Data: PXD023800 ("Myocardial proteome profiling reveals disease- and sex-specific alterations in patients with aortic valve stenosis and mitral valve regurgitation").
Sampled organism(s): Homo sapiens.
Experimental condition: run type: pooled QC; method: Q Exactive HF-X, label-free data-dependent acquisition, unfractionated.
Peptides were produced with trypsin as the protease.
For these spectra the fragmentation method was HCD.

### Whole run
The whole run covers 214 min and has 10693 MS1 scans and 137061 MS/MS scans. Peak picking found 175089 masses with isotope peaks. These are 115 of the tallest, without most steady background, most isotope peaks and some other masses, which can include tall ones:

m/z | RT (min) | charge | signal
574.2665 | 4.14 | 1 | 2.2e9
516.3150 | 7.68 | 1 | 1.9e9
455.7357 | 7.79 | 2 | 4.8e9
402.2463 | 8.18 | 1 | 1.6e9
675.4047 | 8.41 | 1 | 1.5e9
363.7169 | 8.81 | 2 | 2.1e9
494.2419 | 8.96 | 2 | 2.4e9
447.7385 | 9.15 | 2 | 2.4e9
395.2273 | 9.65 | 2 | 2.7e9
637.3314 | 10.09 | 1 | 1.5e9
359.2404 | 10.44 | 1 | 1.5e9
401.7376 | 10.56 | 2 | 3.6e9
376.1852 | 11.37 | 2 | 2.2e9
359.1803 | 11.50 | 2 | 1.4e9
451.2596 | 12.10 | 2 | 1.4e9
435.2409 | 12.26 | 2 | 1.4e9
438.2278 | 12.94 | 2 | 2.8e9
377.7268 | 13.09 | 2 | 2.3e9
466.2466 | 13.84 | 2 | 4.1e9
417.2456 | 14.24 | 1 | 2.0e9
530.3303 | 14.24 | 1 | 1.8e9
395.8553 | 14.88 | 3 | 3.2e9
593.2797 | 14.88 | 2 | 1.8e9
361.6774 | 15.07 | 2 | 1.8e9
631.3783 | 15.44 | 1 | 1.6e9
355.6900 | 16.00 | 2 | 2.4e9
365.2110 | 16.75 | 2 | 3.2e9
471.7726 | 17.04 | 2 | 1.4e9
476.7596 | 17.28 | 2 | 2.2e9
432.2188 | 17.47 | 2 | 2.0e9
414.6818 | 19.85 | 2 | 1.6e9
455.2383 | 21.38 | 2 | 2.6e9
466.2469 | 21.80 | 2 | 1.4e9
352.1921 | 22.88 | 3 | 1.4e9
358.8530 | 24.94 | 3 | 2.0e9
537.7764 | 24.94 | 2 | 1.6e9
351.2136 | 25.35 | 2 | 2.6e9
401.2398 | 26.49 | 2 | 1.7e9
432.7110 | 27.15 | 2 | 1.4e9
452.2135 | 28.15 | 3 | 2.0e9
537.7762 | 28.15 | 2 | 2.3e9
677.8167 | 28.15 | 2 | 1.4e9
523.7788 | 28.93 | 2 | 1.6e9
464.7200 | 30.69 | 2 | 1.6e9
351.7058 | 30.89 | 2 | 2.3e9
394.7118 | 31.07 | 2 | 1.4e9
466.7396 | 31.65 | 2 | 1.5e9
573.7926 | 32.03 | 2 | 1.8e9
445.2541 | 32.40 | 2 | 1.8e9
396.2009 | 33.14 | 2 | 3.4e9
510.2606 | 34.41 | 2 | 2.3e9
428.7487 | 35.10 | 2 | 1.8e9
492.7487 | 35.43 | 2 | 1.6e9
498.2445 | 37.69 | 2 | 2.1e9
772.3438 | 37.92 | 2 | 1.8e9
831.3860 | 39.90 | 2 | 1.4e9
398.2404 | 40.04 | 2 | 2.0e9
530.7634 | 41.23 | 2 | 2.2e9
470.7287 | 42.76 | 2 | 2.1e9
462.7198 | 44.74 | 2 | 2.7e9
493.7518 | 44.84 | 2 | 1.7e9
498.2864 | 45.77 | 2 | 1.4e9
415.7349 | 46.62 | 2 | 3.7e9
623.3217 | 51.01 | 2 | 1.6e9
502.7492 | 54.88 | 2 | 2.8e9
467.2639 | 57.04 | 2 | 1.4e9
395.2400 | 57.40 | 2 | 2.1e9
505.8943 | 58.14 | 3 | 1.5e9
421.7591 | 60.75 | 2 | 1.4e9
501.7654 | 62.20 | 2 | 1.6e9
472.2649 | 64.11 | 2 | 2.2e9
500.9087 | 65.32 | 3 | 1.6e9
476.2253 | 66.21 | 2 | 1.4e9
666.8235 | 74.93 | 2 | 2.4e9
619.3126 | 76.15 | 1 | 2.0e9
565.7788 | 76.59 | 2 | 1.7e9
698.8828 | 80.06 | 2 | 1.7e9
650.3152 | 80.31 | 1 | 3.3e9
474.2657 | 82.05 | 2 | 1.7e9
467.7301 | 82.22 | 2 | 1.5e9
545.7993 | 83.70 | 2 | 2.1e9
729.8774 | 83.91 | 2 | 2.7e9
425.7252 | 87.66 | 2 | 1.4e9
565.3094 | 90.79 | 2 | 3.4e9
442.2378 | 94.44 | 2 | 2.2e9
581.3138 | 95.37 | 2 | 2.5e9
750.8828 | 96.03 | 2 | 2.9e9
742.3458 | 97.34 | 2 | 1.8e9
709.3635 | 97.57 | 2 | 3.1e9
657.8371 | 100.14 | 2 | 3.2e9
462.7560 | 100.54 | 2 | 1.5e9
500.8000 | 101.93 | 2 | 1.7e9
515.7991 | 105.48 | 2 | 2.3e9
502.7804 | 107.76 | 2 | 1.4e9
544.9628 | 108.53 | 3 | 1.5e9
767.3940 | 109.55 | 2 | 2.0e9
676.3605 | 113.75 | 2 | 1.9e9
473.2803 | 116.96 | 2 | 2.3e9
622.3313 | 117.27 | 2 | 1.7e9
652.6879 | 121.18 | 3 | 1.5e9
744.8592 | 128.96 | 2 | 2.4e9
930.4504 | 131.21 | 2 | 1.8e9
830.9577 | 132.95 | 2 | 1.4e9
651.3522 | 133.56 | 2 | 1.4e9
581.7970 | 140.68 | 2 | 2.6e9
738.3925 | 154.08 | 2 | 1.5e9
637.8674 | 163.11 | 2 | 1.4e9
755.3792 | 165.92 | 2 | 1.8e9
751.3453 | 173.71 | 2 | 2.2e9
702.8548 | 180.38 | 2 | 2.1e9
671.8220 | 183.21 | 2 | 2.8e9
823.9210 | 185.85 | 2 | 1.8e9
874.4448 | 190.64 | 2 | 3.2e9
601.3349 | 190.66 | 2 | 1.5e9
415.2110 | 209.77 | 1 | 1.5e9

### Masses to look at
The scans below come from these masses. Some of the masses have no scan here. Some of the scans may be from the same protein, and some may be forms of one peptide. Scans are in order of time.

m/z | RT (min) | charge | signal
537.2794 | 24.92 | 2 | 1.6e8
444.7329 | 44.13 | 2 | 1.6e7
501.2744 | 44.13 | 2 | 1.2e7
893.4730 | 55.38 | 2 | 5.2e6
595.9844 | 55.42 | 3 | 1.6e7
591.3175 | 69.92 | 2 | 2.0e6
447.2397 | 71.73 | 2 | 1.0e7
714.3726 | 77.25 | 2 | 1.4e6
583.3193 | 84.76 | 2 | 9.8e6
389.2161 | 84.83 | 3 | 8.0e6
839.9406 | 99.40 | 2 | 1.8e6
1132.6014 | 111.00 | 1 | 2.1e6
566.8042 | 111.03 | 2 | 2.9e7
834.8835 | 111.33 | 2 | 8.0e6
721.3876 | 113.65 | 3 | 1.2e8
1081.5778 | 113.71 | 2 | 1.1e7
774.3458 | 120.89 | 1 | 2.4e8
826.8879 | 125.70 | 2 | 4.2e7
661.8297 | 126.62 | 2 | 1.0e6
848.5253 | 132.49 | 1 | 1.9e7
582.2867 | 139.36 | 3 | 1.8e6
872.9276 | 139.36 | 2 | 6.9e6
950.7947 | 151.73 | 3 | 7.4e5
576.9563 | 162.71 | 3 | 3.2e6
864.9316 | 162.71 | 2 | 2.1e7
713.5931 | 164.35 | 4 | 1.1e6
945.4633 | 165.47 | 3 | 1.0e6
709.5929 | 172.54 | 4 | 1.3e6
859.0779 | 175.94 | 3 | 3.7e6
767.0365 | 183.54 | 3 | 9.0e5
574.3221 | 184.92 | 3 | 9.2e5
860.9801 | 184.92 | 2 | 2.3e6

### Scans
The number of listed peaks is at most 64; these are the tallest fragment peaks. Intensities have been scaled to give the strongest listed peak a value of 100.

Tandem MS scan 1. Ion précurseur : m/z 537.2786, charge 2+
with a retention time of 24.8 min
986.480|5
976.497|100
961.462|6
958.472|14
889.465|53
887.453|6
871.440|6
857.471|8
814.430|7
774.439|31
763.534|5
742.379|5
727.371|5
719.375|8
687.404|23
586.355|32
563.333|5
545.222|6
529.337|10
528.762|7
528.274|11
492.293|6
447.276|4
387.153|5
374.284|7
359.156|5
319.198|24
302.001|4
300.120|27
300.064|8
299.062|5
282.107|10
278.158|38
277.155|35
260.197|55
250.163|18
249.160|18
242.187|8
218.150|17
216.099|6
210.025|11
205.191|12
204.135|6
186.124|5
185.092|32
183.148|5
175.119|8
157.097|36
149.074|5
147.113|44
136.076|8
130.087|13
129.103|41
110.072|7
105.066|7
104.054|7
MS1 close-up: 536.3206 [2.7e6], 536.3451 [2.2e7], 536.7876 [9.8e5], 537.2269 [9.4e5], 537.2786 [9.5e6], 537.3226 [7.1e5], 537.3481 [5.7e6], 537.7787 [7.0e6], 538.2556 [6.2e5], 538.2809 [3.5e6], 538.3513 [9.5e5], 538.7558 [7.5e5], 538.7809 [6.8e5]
Match: PSDSTGPITAK
Match probability: 99%
Also possible: none
Fragment matches: 129.103 y1-H2O, 130.087 y1-NH3, 147.113 y1, 157.097 a2, 185.092 b2, 218.150 y2, 282.107 b3-H2O, 300.120 b3, 319.198 y3, 359.156 a4, 387.153 b4, 528.274 p-H2O^2, 528.762 p-NH3^2, 529.337 y5, 545.222 b6, 586.355 y6, 687.404 y7, 774.439 y8, 889.465 y9, 976.497 y10

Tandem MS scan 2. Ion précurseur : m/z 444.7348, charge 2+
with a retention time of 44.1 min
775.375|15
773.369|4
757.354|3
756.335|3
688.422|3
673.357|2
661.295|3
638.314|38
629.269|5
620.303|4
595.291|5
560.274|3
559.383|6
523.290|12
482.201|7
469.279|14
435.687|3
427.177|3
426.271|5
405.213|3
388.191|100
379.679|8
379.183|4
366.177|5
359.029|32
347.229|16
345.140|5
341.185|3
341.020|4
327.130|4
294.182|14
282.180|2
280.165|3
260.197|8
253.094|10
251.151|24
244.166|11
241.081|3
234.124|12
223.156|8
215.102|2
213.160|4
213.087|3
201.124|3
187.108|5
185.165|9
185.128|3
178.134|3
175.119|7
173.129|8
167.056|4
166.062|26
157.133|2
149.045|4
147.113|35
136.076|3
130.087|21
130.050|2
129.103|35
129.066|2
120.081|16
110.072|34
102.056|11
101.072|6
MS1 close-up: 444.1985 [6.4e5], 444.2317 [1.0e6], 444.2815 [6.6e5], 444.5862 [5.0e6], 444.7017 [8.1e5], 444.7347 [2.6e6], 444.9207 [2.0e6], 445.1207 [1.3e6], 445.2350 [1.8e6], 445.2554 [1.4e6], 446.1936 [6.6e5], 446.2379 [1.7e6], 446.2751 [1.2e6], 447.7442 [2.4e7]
Match: IHDTQFK
Match probability: 99%
Also possible: none
Fragment matches: 101.072 imm. Q, 110.072 imm. H, 120.081 imm. F, 129.103 y1-H2O, 130.087 y1-NH3, 147.113 y1, 223.156 a2, 251.151 b2, 253.094 internal-HD, 294.182 y2, 327.130 internal-DTQ-H2O, 345.140 internal-DTQ, 366.177 b3, 379.183 y6-H2O^2, 379.679 y6-NH3^2, 388.191 y6^2, 405.213 y3-NH3, 482.201 internal-HDTQ, 523.290 y4, 620.303 y5-H2O, 638.314 y5, 775.375 y6

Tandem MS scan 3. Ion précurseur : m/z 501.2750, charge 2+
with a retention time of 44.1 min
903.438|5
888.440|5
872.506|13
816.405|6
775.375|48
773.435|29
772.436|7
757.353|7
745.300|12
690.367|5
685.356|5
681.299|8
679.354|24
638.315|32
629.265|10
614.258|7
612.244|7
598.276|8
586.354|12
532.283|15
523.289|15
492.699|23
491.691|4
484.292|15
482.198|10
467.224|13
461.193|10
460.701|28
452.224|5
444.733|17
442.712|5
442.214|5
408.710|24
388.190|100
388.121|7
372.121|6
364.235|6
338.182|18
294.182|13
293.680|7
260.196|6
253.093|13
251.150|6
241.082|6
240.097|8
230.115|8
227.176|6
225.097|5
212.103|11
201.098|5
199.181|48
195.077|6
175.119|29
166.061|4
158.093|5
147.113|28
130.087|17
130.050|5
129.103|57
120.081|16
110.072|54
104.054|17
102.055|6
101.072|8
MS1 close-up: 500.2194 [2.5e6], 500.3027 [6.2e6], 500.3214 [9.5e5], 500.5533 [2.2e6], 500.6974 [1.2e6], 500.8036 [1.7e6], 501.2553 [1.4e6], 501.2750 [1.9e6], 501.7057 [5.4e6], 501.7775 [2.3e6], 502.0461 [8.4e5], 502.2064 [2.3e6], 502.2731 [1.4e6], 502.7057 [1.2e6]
Relative to scan 2, the neutral mass is about 113.08 Da heavier. The two peak together, so the shorter may have broken off the longer in the ion source. The peaks in common include scan 2's y1, y2, y4, y5, y6 and y6^2. Shifted by that mass: scan 2's b2 to 364.235 (b3 here).
Match: IIHDTQFK
Match probability: 99%
Also possible: none
Fragment matches: 101.072 imm. Q, 110.072 imm. H, 120.081 imm. F, 129.103 y1-H2O, 130.087 y1-NH3, 147.113 y1, 199.181 a2, 212.103 internal-TQ-H2O, 225.097 internal-HD-CO, 227.176 b2, 230.115 internal-TQ, 251.150 internal-IH, 253.093 internal-HD, 294.182 y2, 364.235 b3, 388.190 y6^2, 444.733 y7^2, 467.224 internal-IHDT, 482.198 internal-HDTQ, 523.289 y4, 638.315 y5, 775.375 y6

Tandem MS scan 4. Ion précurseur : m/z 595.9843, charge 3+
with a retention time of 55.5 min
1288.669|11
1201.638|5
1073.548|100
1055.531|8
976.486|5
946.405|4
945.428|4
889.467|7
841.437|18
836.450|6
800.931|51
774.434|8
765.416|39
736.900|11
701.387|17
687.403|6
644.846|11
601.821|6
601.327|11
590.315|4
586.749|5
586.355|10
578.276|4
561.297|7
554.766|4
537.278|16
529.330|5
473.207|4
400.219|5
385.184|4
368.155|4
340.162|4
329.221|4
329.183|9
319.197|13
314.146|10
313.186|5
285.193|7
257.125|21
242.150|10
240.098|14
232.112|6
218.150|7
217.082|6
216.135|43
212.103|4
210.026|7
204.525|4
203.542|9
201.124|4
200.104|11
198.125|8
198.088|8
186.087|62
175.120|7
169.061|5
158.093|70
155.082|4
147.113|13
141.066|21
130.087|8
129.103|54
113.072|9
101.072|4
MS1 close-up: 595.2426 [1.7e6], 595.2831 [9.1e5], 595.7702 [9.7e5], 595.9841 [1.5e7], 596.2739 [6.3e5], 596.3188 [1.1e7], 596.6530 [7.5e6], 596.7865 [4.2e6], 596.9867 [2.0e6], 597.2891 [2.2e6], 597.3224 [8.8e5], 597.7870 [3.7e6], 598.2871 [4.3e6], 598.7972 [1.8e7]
Relative to scan 1, this peptide measures about 712.39 Da heavier. The peaks in common include that scan's y2, y3, y5, y6, y7, y8, y9 and y10.
Match: NAAGAISKPSDSTGPITAK
Match probability: 99%
Also possible: none
Fragment matches: 129.103 y1-H2O, 130.087 y1-NH3, 147.113 y1, 155.082 internal-GP, 158.093 a2, 169.061 b2-NH3, 186.087 b2, 198.125 internal-SK-H2O, 200.104 internal-AAG, 201.124 y2-NH3, 216.135 internal-SK, 218.150 y2, 240.098 b3-NH3, 242.150 internal-GAI, 257.125 b3, 313.186 internal-SKP, 314.146 b4, 319.197 y3, 329.183 internal-GAIS, 329.221 internal-ISK, 368.155 b5-NH3, 385.184 b5, 400.219 internal-SKPS, 529.330 y5, 537.278 y11^2, 586.355 y6, 590.315 p-NH3^3, 601.327 y12^2, 644.846 y13^2, 687.403 y7, 701.387 y14^2, 736.900 y15^2, 765.416 y16^2, 774.434 y8, 800.931 y17^2, 836.450 y18^2, 889.467 y9, 976.486 y10, 1055.531 y11-H2O, 1073.548 y11, 1201.638 y12, 1288.669 y13

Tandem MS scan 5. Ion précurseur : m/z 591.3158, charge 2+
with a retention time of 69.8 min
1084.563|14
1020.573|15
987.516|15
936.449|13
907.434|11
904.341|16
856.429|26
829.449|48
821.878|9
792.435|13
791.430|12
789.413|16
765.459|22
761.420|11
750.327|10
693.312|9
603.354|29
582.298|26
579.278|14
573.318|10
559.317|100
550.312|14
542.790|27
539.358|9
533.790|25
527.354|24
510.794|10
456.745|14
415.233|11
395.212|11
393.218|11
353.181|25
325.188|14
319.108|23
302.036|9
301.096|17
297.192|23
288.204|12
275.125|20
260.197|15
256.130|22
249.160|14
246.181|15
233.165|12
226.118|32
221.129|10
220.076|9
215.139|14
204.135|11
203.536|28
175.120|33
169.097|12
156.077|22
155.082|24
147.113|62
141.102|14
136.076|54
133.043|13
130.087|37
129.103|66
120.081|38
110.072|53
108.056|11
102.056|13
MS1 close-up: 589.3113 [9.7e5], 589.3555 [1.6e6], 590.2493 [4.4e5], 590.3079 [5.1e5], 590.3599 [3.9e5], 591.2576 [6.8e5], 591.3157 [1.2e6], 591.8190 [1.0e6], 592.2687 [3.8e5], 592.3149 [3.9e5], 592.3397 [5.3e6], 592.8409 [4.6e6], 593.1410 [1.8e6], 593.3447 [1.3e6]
Match: PPGTPEPIM(ox)VK
Match probability: 99%
Also possible: none
Fragment matches: 102.056 imm. E, 129.103 y1-H2O, 130.087 y1-NH3, 147.113 y1, 246.181 y2, 256.130 internal-PGT, 325.188 a4, 353.181 b4, 393.218 y3, 415.233 y7^2, 456.745 y8-H2O^2, 539.358 y5-CH4SO, 542.790 y10^2, 559.317 p-CH4SO^2, 579.278 b6, 603.354 y5, 761.420 a8, 789.413 b8, 829.449 y7, 936.449 b9, 987.516 y9, 1020.573 y10-CH4SO, 1084.563 y10

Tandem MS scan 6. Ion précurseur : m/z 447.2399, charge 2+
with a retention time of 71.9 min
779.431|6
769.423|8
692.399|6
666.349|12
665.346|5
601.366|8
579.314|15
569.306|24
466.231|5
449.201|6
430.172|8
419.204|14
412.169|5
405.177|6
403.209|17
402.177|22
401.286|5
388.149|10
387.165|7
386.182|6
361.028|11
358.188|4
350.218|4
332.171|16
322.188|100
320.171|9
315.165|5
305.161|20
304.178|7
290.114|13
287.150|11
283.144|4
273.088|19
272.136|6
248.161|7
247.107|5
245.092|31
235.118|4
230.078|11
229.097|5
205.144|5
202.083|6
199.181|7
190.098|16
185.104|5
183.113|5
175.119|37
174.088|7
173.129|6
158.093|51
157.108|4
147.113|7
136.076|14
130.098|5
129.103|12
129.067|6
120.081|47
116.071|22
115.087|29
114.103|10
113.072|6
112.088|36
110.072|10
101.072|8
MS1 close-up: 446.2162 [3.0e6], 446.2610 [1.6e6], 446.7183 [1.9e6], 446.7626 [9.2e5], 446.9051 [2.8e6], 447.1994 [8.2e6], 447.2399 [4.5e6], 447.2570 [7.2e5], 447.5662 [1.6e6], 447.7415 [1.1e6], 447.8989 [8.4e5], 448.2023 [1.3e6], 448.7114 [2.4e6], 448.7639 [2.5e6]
Match: NSILW(diox)TK
Match probability: 40%
Also possible: something else (60%)
Fragment matches: 129.103 y1-H2O, 147.113 y1, 174.088 a2, 202.083 b2, 248.161 y2, 315.165 b3, 449.201 y3-NH3, 466.231 y3, 579.314 y4, 692.399 y5, 779.431 y6

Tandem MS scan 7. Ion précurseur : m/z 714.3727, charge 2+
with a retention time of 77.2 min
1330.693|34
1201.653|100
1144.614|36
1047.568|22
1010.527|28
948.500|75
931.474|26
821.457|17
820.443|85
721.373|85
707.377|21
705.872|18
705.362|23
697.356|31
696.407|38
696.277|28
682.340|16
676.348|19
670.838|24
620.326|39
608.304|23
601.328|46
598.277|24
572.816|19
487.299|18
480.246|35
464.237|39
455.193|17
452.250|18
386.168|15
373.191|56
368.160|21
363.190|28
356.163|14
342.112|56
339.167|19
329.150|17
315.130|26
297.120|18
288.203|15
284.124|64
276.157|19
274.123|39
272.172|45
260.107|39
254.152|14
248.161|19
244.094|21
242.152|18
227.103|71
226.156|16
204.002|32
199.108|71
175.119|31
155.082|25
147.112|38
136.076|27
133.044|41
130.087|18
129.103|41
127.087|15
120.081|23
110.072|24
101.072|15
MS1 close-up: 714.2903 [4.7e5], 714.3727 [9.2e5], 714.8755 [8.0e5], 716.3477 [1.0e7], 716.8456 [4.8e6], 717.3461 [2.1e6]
Match: PEGPVQVTGVTSEK
Match probability: 99%
Also possible: none
Fragment matches: 101.072 imm. Q, 127.087 internal-GP-CO, 129.103 y1-H2O, 130.087 y1-NH3, 147.112 y1, 155.082 internal-GP, 199.108 a2, 227.103 b2, 254.152 internal-GPV, 276.157 y2, 284.124 b3, 363.190 y3, 452.250 a5, 464.237 y4, 480.246 b5, 572.816 y11^2, 601.328 y12^2, 608.304 b6, 620.326 y6, 705.362 p-H2O^2, 707.377 b7, 721.373 y7, 820.443 y8, 931.474 y9-NH3, 948.500 y9, 1047.568 y10, 1144.614 y11, 1201.653 y12, 1330.693 y13

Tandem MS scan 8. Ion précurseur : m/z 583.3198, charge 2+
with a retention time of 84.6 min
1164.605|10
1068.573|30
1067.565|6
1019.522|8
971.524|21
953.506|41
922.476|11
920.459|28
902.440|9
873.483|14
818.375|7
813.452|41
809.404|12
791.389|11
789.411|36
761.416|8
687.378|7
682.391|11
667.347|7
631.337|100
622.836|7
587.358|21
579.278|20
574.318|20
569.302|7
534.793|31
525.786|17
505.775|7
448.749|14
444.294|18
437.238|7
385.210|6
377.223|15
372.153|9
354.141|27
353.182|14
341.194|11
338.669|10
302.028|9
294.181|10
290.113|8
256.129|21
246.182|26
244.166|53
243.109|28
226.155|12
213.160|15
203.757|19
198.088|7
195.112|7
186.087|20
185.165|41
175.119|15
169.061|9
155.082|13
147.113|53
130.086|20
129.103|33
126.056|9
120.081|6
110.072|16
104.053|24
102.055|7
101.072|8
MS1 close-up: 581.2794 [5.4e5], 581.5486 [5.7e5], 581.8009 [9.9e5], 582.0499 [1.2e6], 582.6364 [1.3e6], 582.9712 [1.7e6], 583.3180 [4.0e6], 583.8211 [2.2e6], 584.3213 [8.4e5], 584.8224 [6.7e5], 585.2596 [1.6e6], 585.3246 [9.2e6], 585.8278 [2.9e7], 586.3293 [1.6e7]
Compared with scan 5, this peptide measures about 15.99 Da lighter. The peaks in common include scan 5's b4, b6, b8, y1 and y2. Moved by the same mass: scan 5's b9 to 920.459, y3 to 377.223, y5 to 587.358, y7 to 813.452, y9 to 971.524.
Match: PPGTPEPIMVK
Match probability: 99%
Also possible: none
Fragment matches: 102.055 imm. E, 104.053 imm. M, 129.103 y1-H2O, 130.086 y1-NH3, 147.113 y1, 155.082 internal-PG, 195.112 b2, 246.182 y2, 256.129 internal-PGT, 294.181 y5^2, 353.182 b4, 377.223 y3, 437.238 internal-PEPI, 448.749 y8-H2O^2, 525.786 y10-H2O^2, 534.793 y10^2, 574.318 p-H2O^2, 579.278 b6, 587.358 y5, 667.347 internal-PEPIMV, 761.416 a8, 789.411 b8, 813.452 y7, 902.440 b9-H2O, 920.459 b9, 953.506 y9-H2O, 971.524 y9, 1019.522 b10, 1068.573 y10

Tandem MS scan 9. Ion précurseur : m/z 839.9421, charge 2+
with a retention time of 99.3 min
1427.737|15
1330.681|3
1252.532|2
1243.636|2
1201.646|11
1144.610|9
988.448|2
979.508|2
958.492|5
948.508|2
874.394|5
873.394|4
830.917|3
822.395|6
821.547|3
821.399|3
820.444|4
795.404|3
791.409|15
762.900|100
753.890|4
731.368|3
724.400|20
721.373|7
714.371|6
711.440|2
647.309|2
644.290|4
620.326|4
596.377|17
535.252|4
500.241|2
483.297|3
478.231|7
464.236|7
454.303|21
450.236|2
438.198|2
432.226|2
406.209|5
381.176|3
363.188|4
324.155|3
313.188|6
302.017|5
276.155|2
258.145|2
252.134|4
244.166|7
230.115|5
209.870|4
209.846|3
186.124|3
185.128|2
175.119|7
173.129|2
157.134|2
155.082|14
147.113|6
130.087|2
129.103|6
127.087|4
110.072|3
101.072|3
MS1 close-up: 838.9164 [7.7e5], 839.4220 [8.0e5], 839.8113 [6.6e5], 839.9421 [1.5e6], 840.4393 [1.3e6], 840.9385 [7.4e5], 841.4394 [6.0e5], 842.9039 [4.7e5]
Compared with scan 7, the neutral mass is about 251.14 Da heavier. The peaks in common include scan 7's y4, y6, y7, y8, y9, y11, y12 and y13. Shifted by that mass: scan 7's b2 to 478.231 (b5 here), b3 to 535.252 (b6 here), b5 to 731.368 (b8 here).
Match: PGPPEGPVQVTGVTSEK
Match probability: 90%
Also possible: none
Fragment matches: 101.072 imm. Q, 127.087 a2, 129.103 y1-H2O, 130.087 y1-NH3, 147.113 y1, 155.082 b2, 252.134 b3, 258.145 y2-H2O, 276.155 y2, 324.155 internal-PPE, 363.188 y3, 381.176 internal-GPPE, 450.236 a5, 464.236 y4, 478.231 b5, 535.252 b6, 620.326 y6, 714.371 y14^2, 721.373 y7, 731.368 b8, 753.890 y15-H2O^2, 762.900 y15^2, 791.409 y16^2, 820.444 y8, 948.508 y9, 958.492 b10, 1144.610 y11, 1201.646 y12, 1330.681 y13, 1427.737 y14

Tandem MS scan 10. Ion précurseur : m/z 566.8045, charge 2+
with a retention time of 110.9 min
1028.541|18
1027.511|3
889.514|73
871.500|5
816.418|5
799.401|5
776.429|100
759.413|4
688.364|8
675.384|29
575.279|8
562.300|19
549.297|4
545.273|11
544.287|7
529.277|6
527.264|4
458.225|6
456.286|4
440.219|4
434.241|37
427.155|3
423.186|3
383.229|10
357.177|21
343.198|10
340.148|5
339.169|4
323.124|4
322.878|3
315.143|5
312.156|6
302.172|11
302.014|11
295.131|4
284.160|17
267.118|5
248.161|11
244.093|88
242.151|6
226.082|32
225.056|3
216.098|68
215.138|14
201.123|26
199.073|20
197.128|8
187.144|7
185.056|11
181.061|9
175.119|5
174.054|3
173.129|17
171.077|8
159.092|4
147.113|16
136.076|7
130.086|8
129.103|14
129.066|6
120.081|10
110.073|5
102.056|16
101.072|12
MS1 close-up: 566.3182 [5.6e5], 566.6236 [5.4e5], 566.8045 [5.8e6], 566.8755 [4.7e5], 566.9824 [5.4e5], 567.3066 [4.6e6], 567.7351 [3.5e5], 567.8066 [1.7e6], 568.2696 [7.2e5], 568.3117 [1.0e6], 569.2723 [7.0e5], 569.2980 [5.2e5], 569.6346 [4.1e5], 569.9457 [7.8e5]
Match: NEITLQWTK
Match probability: 99%
Also possible: none
Fragment matches: 101.072 imm. Q, 102.056 imm. E, 129.103 y1-H2O, 130.086 y1-NH3, 147.113 y1, 159.092 imm. W, 187.144 internal-IT-CO, 197.128 internal-IT-H2O, 215.138 internal-IT, 216.098 a2, 226.082 b2-H2O, 242.151 internal-LQ, 244.093 b2, 248.161 y2, 315.143 internal-QW, 339.169 b3-H2O, 340.148 b3-NH3, 343.198 internal-TLQ, 357.177 b3, 434.241 y3, 440.219 b4-H2O, 458.225 b4, 529.277 internal-TLQW, 544.287 y4-H2O, 545.273 y4-NH3, 562.300 y4, 675.384 y5, 776.429 y6, 871.500 y7-H2O, 889.514 y7

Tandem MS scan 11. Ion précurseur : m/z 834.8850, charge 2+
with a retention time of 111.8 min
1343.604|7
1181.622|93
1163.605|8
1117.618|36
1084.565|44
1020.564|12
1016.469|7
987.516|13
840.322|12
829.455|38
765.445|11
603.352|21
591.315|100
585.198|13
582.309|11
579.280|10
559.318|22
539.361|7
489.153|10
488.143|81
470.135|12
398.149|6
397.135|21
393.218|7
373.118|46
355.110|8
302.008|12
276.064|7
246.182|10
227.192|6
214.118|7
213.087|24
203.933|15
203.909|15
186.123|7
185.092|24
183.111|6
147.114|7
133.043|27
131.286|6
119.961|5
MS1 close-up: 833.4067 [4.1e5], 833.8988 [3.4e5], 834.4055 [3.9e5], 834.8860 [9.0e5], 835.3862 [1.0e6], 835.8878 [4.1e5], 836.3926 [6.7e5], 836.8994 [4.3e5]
Against scan 5, the neutral mass is about 487.14 Da heavier. Shared peaks include that scan's y1, y2, y3, y5, y7, y9 and y10. Shifted by that mass: that scan's b4 to 840.322 (b8 here).
Match: DPC(cam)DPPGTPEPIM(ox)VK
Match probability: 99%
Also possible: none
Fragment matches: 133.043 imm. C(cam), 147.114 y1, 185.092 a2, 213.087 b2, 246.182 y2, 276.064 internal-C(cam)D, 355.110 b3-H2O, 373.118 b3, 393.218 y3, 470.135 b4-H2O, 488.143 b4, 559.318 y11-CH4SO^2, 579.280 internal-PPGTPE, 582.309 y11-H2O^2, 585.198 b5, 591.315 y11^2, 603.352 y5, 829.455 y7, 840.322 b8, 987.516 y9, 1084.565 y10, 1163.605 y11-H2O, 1181.622 y11

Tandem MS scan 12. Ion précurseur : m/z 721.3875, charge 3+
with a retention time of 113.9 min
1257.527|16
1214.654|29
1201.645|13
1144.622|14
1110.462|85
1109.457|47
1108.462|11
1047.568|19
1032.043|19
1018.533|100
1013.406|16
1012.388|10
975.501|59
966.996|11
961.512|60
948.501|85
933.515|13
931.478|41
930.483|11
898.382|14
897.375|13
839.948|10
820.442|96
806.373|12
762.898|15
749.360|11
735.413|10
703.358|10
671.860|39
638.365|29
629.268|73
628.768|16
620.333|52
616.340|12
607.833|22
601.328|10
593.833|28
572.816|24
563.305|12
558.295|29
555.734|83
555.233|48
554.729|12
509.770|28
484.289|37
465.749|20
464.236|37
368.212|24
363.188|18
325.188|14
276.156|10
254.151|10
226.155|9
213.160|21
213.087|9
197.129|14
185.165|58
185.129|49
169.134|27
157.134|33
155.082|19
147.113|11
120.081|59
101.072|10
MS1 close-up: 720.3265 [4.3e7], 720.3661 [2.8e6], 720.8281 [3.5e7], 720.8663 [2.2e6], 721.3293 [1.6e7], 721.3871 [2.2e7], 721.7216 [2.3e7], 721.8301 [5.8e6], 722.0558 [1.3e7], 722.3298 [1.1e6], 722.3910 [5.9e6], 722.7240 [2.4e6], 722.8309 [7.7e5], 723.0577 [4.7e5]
Relative to scan 9, this peptide measures about 483.27 Da heavier. The peaks in common include scan 9's y2, y3, y4, y8, y9, y11, y12 and y15^2. Shifted by that mass: that scan's b2 to 638.365 (b6 here), b3 to 735.413 (b7 here), b5 to 961.512 (b9 here), b6 to 1018.533 (b10 here), b8 to 1214.654 (b12 here).
Match: VLDRPGPPEGPVQVTGVTSEK
Match probability: 99%
Also possible: none
Fragment matches: 101.072 imm. Q, 147.113 y1, 155.082 internal-PG, 169.134 internal-PV-CO, 185.165 a2, 197.129 internal-PV, 213.160 b2, 254.151 internal-GPV, 276.156 y2, 325.188 internal-PVQ, 363.188 y3, 368.212 b7^2, 464.236 y4, 465.749 y9-H2O^2, 484.289 b4, 509.770 b10^2, 558.295 b11^2, 563.305 y5, 572.816 y11^2, 601.328 y12^2, 607.833 b12^2, 638.365 b6, 671.860 b13^2, 703.358 y7-H2O, 735.413 b7, 762.898 y15^2, 820.442 y8, 930.483 y9-H2O, 931.478 y9-NH3, 933.515 a9, 948.501 y9, 961.512 b9, 966.996 y19-NH3^2, 975.501 y19^2, 1018.533 b10, 1032.043 y20^2, 1047.568 y10, 1144.622 y11, 1201.645 y12, 1214.654 b12

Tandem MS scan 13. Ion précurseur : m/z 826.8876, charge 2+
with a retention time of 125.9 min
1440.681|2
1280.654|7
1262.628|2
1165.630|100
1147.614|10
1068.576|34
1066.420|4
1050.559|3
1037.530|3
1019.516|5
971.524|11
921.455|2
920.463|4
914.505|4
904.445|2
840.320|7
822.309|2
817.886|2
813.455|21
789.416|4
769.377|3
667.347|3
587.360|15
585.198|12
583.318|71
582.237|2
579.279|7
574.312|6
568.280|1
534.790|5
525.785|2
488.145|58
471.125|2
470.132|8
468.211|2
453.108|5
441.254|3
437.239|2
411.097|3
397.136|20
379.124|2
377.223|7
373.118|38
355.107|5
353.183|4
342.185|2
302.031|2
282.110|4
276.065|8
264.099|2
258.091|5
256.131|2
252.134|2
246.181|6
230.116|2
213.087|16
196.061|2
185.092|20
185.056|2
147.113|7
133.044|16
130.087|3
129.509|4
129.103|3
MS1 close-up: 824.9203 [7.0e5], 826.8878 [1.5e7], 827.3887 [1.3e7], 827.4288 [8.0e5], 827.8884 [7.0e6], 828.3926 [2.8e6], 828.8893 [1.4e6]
Against scan 11, the neutral mass is about 15.99 Da lighter. The peaks in common include that scan's b2, b3, b4, b5, b8, y1 and y2. Shifted by that mass: scan 11's y3 to 377.223, y5 to 587.360, y7 to 813.455, y9 to 971.524, y10 to 1068.576.
Match: DPC(cam)DPPGTPEPIMVK
Match probability: 99%
Also possible: none
Fragment matches: 129.103 y1-H2O, 130.087 y1-NH3, 133.044 imm. C(cam), 147.113 y1, 185.092 a2, 213.087 b2, 246.181 y2, 252.134 internal-PPG, 256.131 internal-PGT, 258.091 internal-PC(cam), 276.065 internal-C(cam)D, 342.185 internal-PIM, 353.183 internal-PPGT, 355.107 b3-H2O, 373.118 b3, 377.223 y3, 437.239 internal-PEPI, 441.254 internal-PIMV, 470.132 b4-H2O, 488.145 b4, 525.785 y10-H2O^2, 534.790 y10^2, 568.280 internal-PEPIM, 574.312 y11-H2O^2, 579.279 internal-PPGTPE, 583.318 y11^2, 585.198 b5, 587.360 y5, 667.347 internal-PEPIMV, 769.377 y14^2, 813.455 y7, 817.886 p-H2O^2, 822.309 b8-H2O, 840.320 b8, 914.505 y8, 971.524 y9, 1050.559 y10-H2O, 1066.420 b10, 1068.576 y10, 1147.614 y11-H2O, 1165.630 y11, 1280.654 y12, 1440.681 y13

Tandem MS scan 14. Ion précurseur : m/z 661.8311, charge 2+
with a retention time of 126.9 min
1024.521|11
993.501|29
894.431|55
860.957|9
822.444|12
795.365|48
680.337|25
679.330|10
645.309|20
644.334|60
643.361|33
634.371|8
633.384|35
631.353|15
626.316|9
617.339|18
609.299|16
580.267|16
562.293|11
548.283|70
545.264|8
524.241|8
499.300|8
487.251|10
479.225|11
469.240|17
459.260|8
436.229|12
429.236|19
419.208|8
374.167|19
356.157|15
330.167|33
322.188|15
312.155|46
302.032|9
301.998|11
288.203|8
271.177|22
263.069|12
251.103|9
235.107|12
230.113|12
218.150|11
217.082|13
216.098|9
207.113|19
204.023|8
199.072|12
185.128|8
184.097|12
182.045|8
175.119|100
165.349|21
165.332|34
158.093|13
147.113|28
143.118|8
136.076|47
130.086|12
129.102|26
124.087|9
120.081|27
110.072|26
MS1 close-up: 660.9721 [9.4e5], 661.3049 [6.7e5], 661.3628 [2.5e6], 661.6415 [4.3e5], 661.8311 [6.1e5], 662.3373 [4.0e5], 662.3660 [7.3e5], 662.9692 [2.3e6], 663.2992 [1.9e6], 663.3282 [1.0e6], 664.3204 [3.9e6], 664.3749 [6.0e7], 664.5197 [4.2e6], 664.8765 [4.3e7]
Match: DTIVVN(deam)AGETFR
Match probability: 99%
Also possible: none
Fragment matches: 120.081 imm. F, 158.093 y1-NH3, 175.119 y1, 199.072 b2-H2O, 217.082 b2, 312.155 b3-H2O, 322.188 y2, 330.167 b3, 429.236 b4, 609.299 y5, 680.337 y6, 795.365 y7, 894.431 y8, 993.501 y9

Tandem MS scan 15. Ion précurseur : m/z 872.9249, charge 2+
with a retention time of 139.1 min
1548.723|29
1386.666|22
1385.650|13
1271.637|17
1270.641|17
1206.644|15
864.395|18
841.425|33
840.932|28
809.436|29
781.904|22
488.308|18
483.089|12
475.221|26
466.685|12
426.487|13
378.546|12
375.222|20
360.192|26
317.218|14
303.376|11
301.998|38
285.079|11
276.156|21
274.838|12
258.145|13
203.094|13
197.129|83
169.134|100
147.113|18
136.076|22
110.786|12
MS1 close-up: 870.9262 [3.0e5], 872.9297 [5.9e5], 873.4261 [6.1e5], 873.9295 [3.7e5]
Match: PVYDGGSM(ox)ITGYIVEK
Match probability: 99%
Also possible: none
Fragment matches: 136.076 imm. Y, 147.113 y1, 169.134 a2, 197.129 b2, 258.145 y2-H2O, 276.156 y2, 360.192 b3, 375.222 y3, 475.221 b4, 488.308 y4, 809.436 y7, 840.932 p-CH4SO^2, 1206.644 y12-CH4SO, 1270.641 y12, 1271.637 y12 iso1, 1385.650 y13, 1548.723 y14

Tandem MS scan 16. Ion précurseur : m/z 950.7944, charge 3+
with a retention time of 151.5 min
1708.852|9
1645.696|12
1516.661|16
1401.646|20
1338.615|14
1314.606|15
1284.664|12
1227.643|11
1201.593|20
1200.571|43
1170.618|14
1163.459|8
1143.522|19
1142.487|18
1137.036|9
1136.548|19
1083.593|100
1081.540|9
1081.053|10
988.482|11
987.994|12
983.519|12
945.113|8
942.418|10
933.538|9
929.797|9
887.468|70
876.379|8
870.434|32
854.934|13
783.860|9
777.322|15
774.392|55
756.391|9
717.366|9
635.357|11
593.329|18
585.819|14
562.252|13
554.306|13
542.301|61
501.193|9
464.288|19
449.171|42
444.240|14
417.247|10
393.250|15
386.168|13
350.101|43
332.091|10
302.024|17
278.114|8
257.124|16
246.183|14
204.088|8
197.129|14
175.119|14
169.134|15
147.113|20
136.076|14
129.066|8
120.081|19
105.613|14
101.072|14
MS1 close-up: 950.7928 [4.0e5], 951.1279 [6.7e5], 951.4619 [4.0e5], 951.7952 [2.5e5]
Match: DSM(ox)VIQWHEPVNNGGSPVIGYHLER
Match probability: 99%
Also possible: none
Fragment matches: 101.072 imm. Q, 136.076 imm. Y, 169.134 internal-PV-CO, 175.119 y1, 197.129 internal-PV, 332.091 b3-H2O, 350.101 b3, 417.247 y3, 444.240 y7^2, 449.171 b4, 542.301 y9^2, 554.306 y4, 562.252 b5, 585.819 y10^2, 717.366 y5, 756.391 y6-H2O, 774.392 y6, 783.860 b13^2, 854.934 y16^2, 870.434 y7-NH3, 876.379 b7, 887.468 y7, 945.113 p-NH3^3, 987.994 y18^2, 1081.053 y19^2, 1083.593 y9, 1136.548 y20-NH3^2, 1142.487 b9, 1170.618 y10, 1201.593 y21^2, 1227.643 y11, 1284.664 y12, 1338.615 b11, 1708.852 y16

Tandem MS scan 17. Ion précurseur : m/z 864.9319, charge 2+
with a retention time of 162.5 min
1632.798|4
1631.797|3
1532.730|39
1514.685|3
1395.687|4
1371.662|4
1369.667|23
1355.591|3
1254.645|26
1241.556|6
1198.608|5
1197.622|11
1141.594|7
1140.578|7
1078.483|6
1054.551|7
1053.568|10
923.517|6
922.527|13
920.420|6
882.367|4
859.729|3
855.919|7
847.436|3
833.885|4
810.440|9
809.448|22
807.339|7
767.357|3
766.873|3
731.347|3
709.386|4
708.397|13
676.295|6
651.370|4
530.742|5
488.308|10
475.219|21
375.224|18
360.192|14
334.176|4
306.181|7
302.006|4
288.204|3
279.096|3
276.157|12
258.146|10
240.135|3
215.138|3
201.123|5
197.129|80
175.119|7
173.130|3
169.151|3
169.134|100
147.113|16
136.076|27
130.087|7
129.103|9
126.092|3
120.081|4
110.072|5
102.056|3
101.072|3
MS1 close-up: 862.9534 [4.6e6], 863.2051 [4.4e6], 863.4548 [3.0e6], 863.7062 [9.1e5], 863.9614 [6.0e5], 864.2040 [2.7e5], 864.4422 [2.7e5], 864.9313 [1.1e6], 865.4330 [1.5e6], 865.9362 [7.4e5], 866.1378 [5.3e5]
Against scan 15, the neutral mass is about 15.99 Da lighter. The peaks in common include scan 15's b2, b3, b4, y1, y2, y3, y4 and y7. Moved by the same mass: that scan's y12 to 1254.645, y13 to 1369.667, y14 to 1532.730.
Match: PVYDGGSMITGYIVEK
Match probability: 99%
Also possible: none
Fragment matches: 102.056 imm. E, 129.103 y1-H2O, 130.087 y1-NH3, 136.076 imm. Y, 147.113 y1, 169.134 a2, 197.129 b2, 215.138 internal-IT, 258.146 y2-H2O, 276.157 y2, 279.096 internal-YD, 334.176 internal-GYI, 360.192 b3, 375.224 y3, 475.219 b4, 488.308 y4, 651.370 y5, 676.295 b7, 708.397 y6, 766.873 y14^2, 807.339 b8, 809.448 y7, 855.919 p-H2O^2, 920.420 b9, 922.527 y8, 1053.568 y9, 1078.483 b11, 1197.622 y11, 1241.556 b12, 1254.645 y12, 1369.667 y13, 1532.730 y14, 1631.797 y15, 1632.798 y15 iso1

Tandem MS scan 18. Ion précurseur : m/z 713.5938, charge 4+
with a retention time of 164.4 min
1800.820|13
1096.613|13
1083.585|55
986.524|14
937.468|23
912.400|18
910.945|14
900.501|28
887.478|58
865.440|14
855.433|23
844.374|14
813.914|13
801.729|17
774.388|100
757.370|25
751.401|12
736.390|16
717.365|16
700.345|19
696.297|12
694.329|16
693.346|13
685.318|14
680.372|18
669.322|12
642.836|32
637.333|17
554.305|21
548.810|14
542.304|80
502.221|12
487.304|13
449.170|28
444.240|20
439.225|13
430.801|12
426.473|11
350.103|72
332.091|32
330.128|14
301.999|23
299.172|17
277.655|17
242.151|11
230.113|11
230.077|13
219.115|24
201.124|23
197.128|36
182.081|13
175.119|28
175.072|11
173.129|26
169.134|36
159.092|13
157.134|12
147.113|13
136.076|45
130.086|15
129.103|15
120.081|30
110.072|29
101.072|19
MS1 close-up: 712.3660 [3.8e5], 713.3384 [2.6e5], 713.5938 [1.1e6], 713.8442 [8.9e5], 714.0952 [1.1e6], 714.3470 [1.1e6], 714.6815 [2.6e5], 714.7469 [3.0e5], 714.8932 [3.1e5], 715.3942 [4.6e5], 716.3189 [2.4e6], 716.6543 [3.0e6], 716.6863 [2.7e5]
Compared with scan 16, the neutral mass is about 0.98 Da heavier. Shared peaks include scan 16's y1, y4, y5, y6, y7, y7^2, y9 and y9^2. Shifted by that mass, divided by the ion's charge: that scan's y16^2 to 855.433.
Match: DSM(ox)VIQWHEPVNN(deam)GGSPVIGYHLER
Match probability: 95%
Also possible: none
Fragment matches: 101.072 imm. Q, 110.072 imm. H, 136.076 imm. Y, 159.092 imm. W, 169.134 internal-PV-CO, 175.072 a2, 175.119 y1, 197.128 internal-PV, 230.077 internal-NN(deam), 242.151 internal-IQ, 277.655 y4^2, 332.091 b3-H2O, 350.103 b3, 444.240 y7^2, 449.170 b4, 542.304 y9^2, 554.305 y4, 642.836 y12^2, 700.345 y13^2, 717.365 y5, 757.370 y14^2, 774.388 y6, 801.729 y21^3, 855.433 y16^2, 887.478 y7, 910.945 y17-H2O^2, 986.524 y8, 1083.585 y9

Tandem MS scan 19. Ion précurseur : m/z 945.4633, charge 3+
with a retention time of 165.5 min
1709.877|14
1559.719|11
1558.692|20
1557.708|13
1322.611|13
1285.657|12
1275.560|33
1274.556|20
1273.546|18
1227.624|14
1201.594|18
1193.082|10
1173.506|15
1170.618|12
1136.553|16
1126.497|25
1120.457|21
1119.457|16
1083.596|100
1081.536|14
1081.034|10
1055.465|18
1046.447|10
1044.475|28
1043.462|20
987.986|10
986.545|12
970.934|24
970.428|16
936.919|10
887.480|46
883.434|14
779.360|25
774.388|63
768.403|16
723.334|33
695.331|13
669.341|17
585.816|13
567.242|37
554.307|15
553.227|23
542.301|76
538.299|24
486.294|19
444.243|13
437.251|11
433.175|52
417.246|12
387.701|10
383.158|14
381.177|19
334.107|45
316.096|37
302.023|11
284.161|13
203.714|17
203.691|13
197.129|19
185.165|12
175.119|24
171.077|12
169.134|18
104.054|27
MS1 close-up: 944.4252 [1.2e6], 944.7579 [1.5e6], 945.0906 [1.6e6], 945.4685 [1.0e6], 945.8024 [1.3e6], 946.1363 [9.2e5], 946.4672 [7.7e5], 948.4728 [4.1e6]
Compared with scan 16, this peptide measures about 15.99 Da lighter. The peaks in common include that scan's y7^2, y9, y9^2, y10, y10^2, y18^2, y19^2 and y21^2. Moved by the same mass: that scan's b3 to 334.107, b4 to 433.175, b9 to 1126.497, b11 to 1322.611.
Match: DSMVIQWHEPVNNGGSPVIGYHLER
Match probability: 99%
Also possible: none
Fragment matches: 104.054 imm. M, 169.134 internal-PV-CO, 175.119 y1, 197.129 internal-PV, 284.161 internal-SPV, 316.096 b3-H2O, 334.107 b3, 387.701 y6^2, 417.246 y3, 433.175 b4, 444.243 y7^2, 542.301 y9^2, 554.307 y4, 585.816 y10^2, 774.388 y6, 887.480 y7, 986.545 y8, 987.986 y18^2, 1081.034 y19^2, 1081.536 y19^2 iso1, 1083.596 y9, 1126.497 b9, 1136.553 y20-NH3^2, 1170.618 y10, 1193.082 y21-NH3^2, 1201.594 y21^2, 1322.611 b11

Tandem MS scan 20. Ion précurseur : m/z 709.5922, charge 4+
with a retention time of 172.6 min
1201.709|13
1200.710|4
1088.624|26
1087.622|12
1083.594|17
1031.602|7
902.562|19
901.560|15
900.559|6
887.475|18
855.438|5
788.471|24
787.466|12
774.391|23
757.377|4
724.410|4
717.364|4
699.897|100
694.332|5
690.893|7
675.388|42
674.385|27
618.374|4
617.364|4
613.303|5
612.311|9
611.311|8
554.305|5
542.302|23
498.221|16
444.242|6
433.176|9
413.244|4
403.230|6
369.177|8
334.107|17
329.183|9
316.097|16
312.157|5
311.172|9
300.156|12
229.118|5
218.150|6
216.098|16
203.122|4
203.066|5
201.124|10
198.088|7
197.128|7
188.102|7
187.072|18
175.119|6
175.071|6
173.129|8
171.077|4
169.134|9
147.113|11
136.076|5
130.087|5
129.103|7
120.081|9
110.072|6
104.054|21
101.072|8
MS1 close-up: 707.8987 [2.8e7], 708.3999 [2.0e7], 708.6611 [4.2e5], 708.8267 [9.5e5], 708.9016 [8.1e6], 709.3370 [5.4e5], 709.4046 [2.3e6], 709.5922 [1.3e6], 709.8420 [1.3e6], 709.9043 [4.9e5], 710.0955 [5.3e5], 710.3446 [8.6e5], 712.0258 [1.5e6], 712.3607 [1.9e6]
Relative to scan 19, this peptide measures about 0.97 Da heavier. Shared peaks include that scan's b4, y1, y4, y6, y7, y7^2, y9 and y9^2.
Match: DSMVIQWHEPVNN(deam)GGSPVIGYHLER
Match probability: 70%
Also possible: DSMVIQWHEPVN(deam)NGGSPVIGYHLER (15%)
Fragment matches (best match): 101.072 imm. Q, 104.054 imm. M, 110.072 imm. H, 136.076 imm. Y, 175.071 a2, 175.119 y1, 203.066 b2, 311.172 internal-PVN, 316.097 b3-H2O, 334.107 b3, 433.176 b4, 444.242 y7^2, 542.302 y9^2, 554.305 y4, 717.364 y5, 757.377 y14^2, 774.391 y6, 855.438 y16^2, 887.475 y7, 1083.594 y9

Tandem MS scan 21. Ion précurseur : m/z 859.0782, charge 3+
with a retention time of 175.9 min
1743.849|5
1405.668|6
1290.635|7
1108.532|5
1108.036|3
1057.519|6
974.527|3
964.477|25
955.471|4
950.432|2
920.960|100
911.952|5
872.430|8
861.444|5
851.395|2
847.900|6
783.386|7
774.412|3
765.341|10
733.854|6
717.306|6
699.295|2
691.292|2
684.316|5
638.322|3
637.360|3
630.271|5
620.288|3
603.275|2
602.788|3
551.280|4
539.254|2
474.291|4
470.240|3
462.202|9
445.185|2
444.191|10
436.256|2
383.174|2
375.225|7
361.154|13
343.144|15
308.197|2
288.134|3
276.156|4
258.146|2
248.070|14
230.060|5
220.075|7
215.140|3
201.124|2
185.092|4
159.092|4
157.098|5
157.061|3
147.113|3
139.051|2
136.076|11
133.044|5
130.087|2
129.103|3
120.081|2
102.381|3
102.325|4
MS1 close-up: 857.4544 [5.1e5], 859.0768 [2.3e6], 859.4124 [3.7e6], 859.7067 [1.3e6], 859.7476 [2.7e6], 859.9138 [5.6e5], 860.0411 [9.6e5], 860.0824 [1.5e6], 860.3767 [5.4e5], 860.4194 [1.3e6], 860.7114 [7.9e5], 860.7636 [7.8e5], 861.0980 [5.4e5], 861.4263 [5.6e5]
Match: C(cam)SLTWSPPLQDGGSDISHYVVEK
Match probability: 99%
Also possible: none
Fragment matches: 129.103 y1-H2O, 130.087 y1-NH3, 133.044 a1, 136.076 imm. Y, 147.113 y1, 157.098 internal-SP-CO, 159.092 imm. W, 185.092 internal-SP, 201.124 internal-SL, 215.140 internal-LT, 220.075 a2, 230.060 b2-H2O, 248.070 b2, 258.146 y2-H2O, 276.156 y2, 288.134 internal-TW, 308.197 internal-PPL, 343.144 b3-H2O, 361.154 b3, 375.225 y3, 436.256 internal-PPLQ, 444.191 b4-H2O, 462.202 b4, 474.291 y4, 551.280 internal-PPLQD, 630.271 b5-H2O, 637.360 y5, 717.306 b6-H2O, 774.412 y6, 861.444 y7, 872.430 y16^2, 911.952 y17-H2O^2, 920.960 y17^2, 955.471 y18-H2O^2, 964.477 y18^2, 974.527 y8, 1057.519 y19^2, 1108.036 y20^2, 1108.532 y20^2 iso1, 1290.635 y12, 1405.668 y13, 1743.849 y16

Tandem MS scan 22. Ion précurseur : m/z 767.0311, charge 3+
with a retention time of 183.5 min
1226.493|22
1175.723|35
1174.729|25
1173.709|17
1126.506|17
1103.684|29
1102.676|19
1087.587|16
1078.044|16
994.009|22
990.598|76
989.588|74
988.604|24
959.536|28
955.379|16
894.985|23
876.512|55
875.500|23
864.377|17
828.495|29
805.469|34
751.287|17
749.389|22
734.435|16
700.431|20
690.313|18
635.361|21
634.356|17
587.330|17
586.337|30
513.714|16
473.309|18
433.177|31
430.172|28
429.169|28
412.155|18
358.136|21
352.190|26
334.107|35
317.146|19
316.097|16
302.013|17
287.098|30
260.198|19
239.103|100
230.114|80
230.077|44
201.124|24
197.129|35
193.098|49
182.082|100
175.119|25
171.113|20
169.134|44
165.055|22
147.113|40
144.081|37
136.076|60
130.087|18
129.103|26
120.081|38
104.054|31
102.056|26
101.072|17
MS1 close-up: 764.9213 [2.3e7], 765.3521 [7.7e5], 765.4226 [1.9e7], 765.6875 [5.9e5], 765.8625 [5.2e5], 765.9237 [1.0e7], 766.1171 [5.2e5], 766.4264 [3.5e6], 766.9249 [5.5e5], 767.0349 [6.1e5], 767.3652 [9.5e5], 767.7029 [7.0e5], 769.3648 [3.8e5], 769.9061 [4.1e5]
Relative to scan 19, the neutral mass is about 535.30 Da lighter. Recurring here: scan 19's b3, b4 and b9. Moved by the same mass: scan 19's y7 to 352.190 (y3 here).
Match: DSMVIQWHEPVNNGGSPVIGY
Match probability: 90%
Also possible: none
Fragment matches: 101.072 imm. Q, 102.056 imm. E, 104.054 imm. M, 136.076 imm. Y, 182.082 y1, 239.103 y2, 316.097 b3-H2O, 334.107 b3, 352.190 y3, 433.177 b4, 749.389 y8, 1126.506 b9

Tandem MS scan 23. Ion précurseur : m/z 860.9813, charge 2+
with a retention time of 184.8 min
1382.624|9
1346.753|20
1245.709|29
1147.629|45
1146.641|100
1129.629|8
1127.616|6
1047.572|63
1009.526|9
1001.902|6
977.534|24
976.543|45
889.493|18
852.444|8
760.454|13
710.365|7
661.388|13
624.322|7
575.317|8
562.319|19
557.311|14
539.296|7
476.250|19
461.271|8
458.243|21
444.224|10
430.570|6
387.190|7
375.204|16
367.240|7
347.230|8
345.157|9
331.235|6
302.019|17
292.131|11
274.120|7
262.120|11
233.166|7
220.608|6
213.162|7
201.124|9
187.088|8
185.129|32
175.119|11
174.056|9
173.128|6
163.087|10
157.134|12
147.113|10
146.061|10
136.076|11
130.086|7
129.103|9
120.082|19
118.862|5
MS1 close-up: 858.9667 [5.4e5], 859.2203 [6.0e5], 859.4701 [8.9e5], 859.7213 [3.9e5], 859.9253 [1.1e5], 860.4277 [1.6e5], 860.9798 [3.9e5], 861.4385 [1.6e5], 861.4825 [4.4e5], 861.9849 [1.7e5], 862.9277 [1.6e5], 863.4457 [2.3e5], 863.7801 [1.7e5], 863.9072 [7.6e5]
Match: LAW(kyn)TVVASEVVTNSLK
Match probability: 90%
Also possible: none
Fragment matches: 129.103 y1-H2O, 130.086 y1-NH3, 147.113 y1, 157.134 a2, 173.128 internal-TV-CO, 185.129 b2, 201.124 internal-TV, 262.120 internal-AW(kyn), 274.120 internal-W(kyn)T-H2O, 292.131 internal-W(kyn)T, 347.230 y3, 375.204 b3, 387.190 internal-VASE, 458.243 b4-H2O, 461.271 y4, 476.250 b4, 557.311 b5-H2O, 562.319 y5, 575.317 b5, 661.388 y6, 760.454 y7, 889.493 y8, 976.543 y9, 1047.572 y10, 1129.629 y11-NH3, 1146.641 y11, 1245.709 y12, 1346.753 y13

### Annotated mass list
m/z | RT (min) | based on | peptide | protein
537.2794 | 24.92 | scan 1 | PSDSTGPITAK | TTN
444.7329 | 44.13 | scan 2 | IHDTQFK | TTN
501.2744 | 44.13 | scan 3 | IIHDTQFK | TTN
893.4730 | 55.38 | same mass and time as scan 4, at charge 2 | NAAGAISKPSDSTGPITAK | TTN
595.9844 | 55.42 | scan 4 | NAAGAISKPSDSTGPITAK | TTN
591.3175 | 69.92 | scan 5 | PPGTPEPIM(ox)VK | TTN
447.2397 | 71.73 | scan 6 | NSILW(diox)TK (only a guess) | TTN, if the peptide is right
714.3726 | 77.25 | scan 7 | PEGPVQVTGVTSEK | TTN
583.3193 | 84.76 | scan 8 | PPGTPEPIMVK | TTN
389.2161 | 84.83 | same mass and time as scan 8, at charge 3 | PPGTPEPIMVK | TTN
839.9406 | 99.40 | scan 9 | PGPPEGPVQVTGVTSEK | TTN
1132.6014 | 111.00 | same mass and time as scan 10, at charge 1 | NEITLQWTK | TTN
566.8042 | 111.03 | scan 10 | NEITLQWTK | TTN
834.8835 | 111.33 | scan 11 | DPC(cam)DPPGTPEPIM(ox)VK | TTN
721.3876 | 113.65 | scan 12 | VLDRPGPPEGPVQVTGVTSEK | TTN
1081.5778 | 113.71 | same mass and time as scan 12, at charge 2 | VLDRPGPPEGPVQVTGVTSEK | TTN
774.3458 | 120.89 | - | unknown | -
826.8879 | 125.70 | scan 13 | DPC(cam)DPPGTPEPIMVK | TTN
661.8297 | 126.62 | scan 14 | DTIVVN(deam)AGETFR | TTN
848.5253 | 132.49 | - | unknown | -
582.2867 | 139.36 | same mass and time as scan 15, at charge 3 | PVYDGGSM(ox)ITGYIVEK | TTN
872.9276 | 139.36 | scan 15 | PVYDGGSM(ox)ITGYIVEK | TTN
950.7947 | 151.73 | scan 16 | DSM(ox)VIQWHEPVNNGGSPVIGYHLER | TTN
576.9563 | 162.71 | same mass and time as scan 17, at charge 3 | PVYDGGSMITGYIVEK | TTN
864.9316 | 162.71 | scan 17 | PVYDGGSMITGYIVEK | TTN
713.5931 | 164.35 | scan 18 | DSM(ox)VIQWHEPVNN(deam)GGSPVIGYHLER | TTN
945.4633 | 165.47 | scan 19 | DSMVIQWHEPVNNGGSPVIGYHLER | TTN
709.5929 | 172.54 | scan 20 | DSMVIQWHEPVNN(deam)GGSPVIGYHLER (site uncertain) | TTN
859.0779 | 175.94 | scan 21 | C(cam)SLTWSPPLQDGGSDISHYVVEK | TTN
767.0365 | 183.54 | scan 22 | DSMVIQWHEPVNNGGSPVIGY | TTN
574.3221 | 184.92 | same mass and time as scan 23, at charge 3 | LAW(kyn)TVVASEVVTNSLK | TTN
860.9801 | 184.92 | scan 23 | LAW(kyn)TVVASEVVTNSLK | TTN

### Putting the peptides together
- Scans 1, 2, 3, 4, 5, 7, 8, 9, 10, 11, 12, 13, 14, 15, 16, 17, 18, 19, 20, 21, 22 and 23: 16 peptides of Titin (TTN, Q8WZ42). These scans cover residues 24364-24388, 24403-24410, 24446-24460, 24462-24486, 24526-24544, 24560-24571, 24642-24685 and 24691-24706 of its 34350 residues. Scan 6 may belong here too.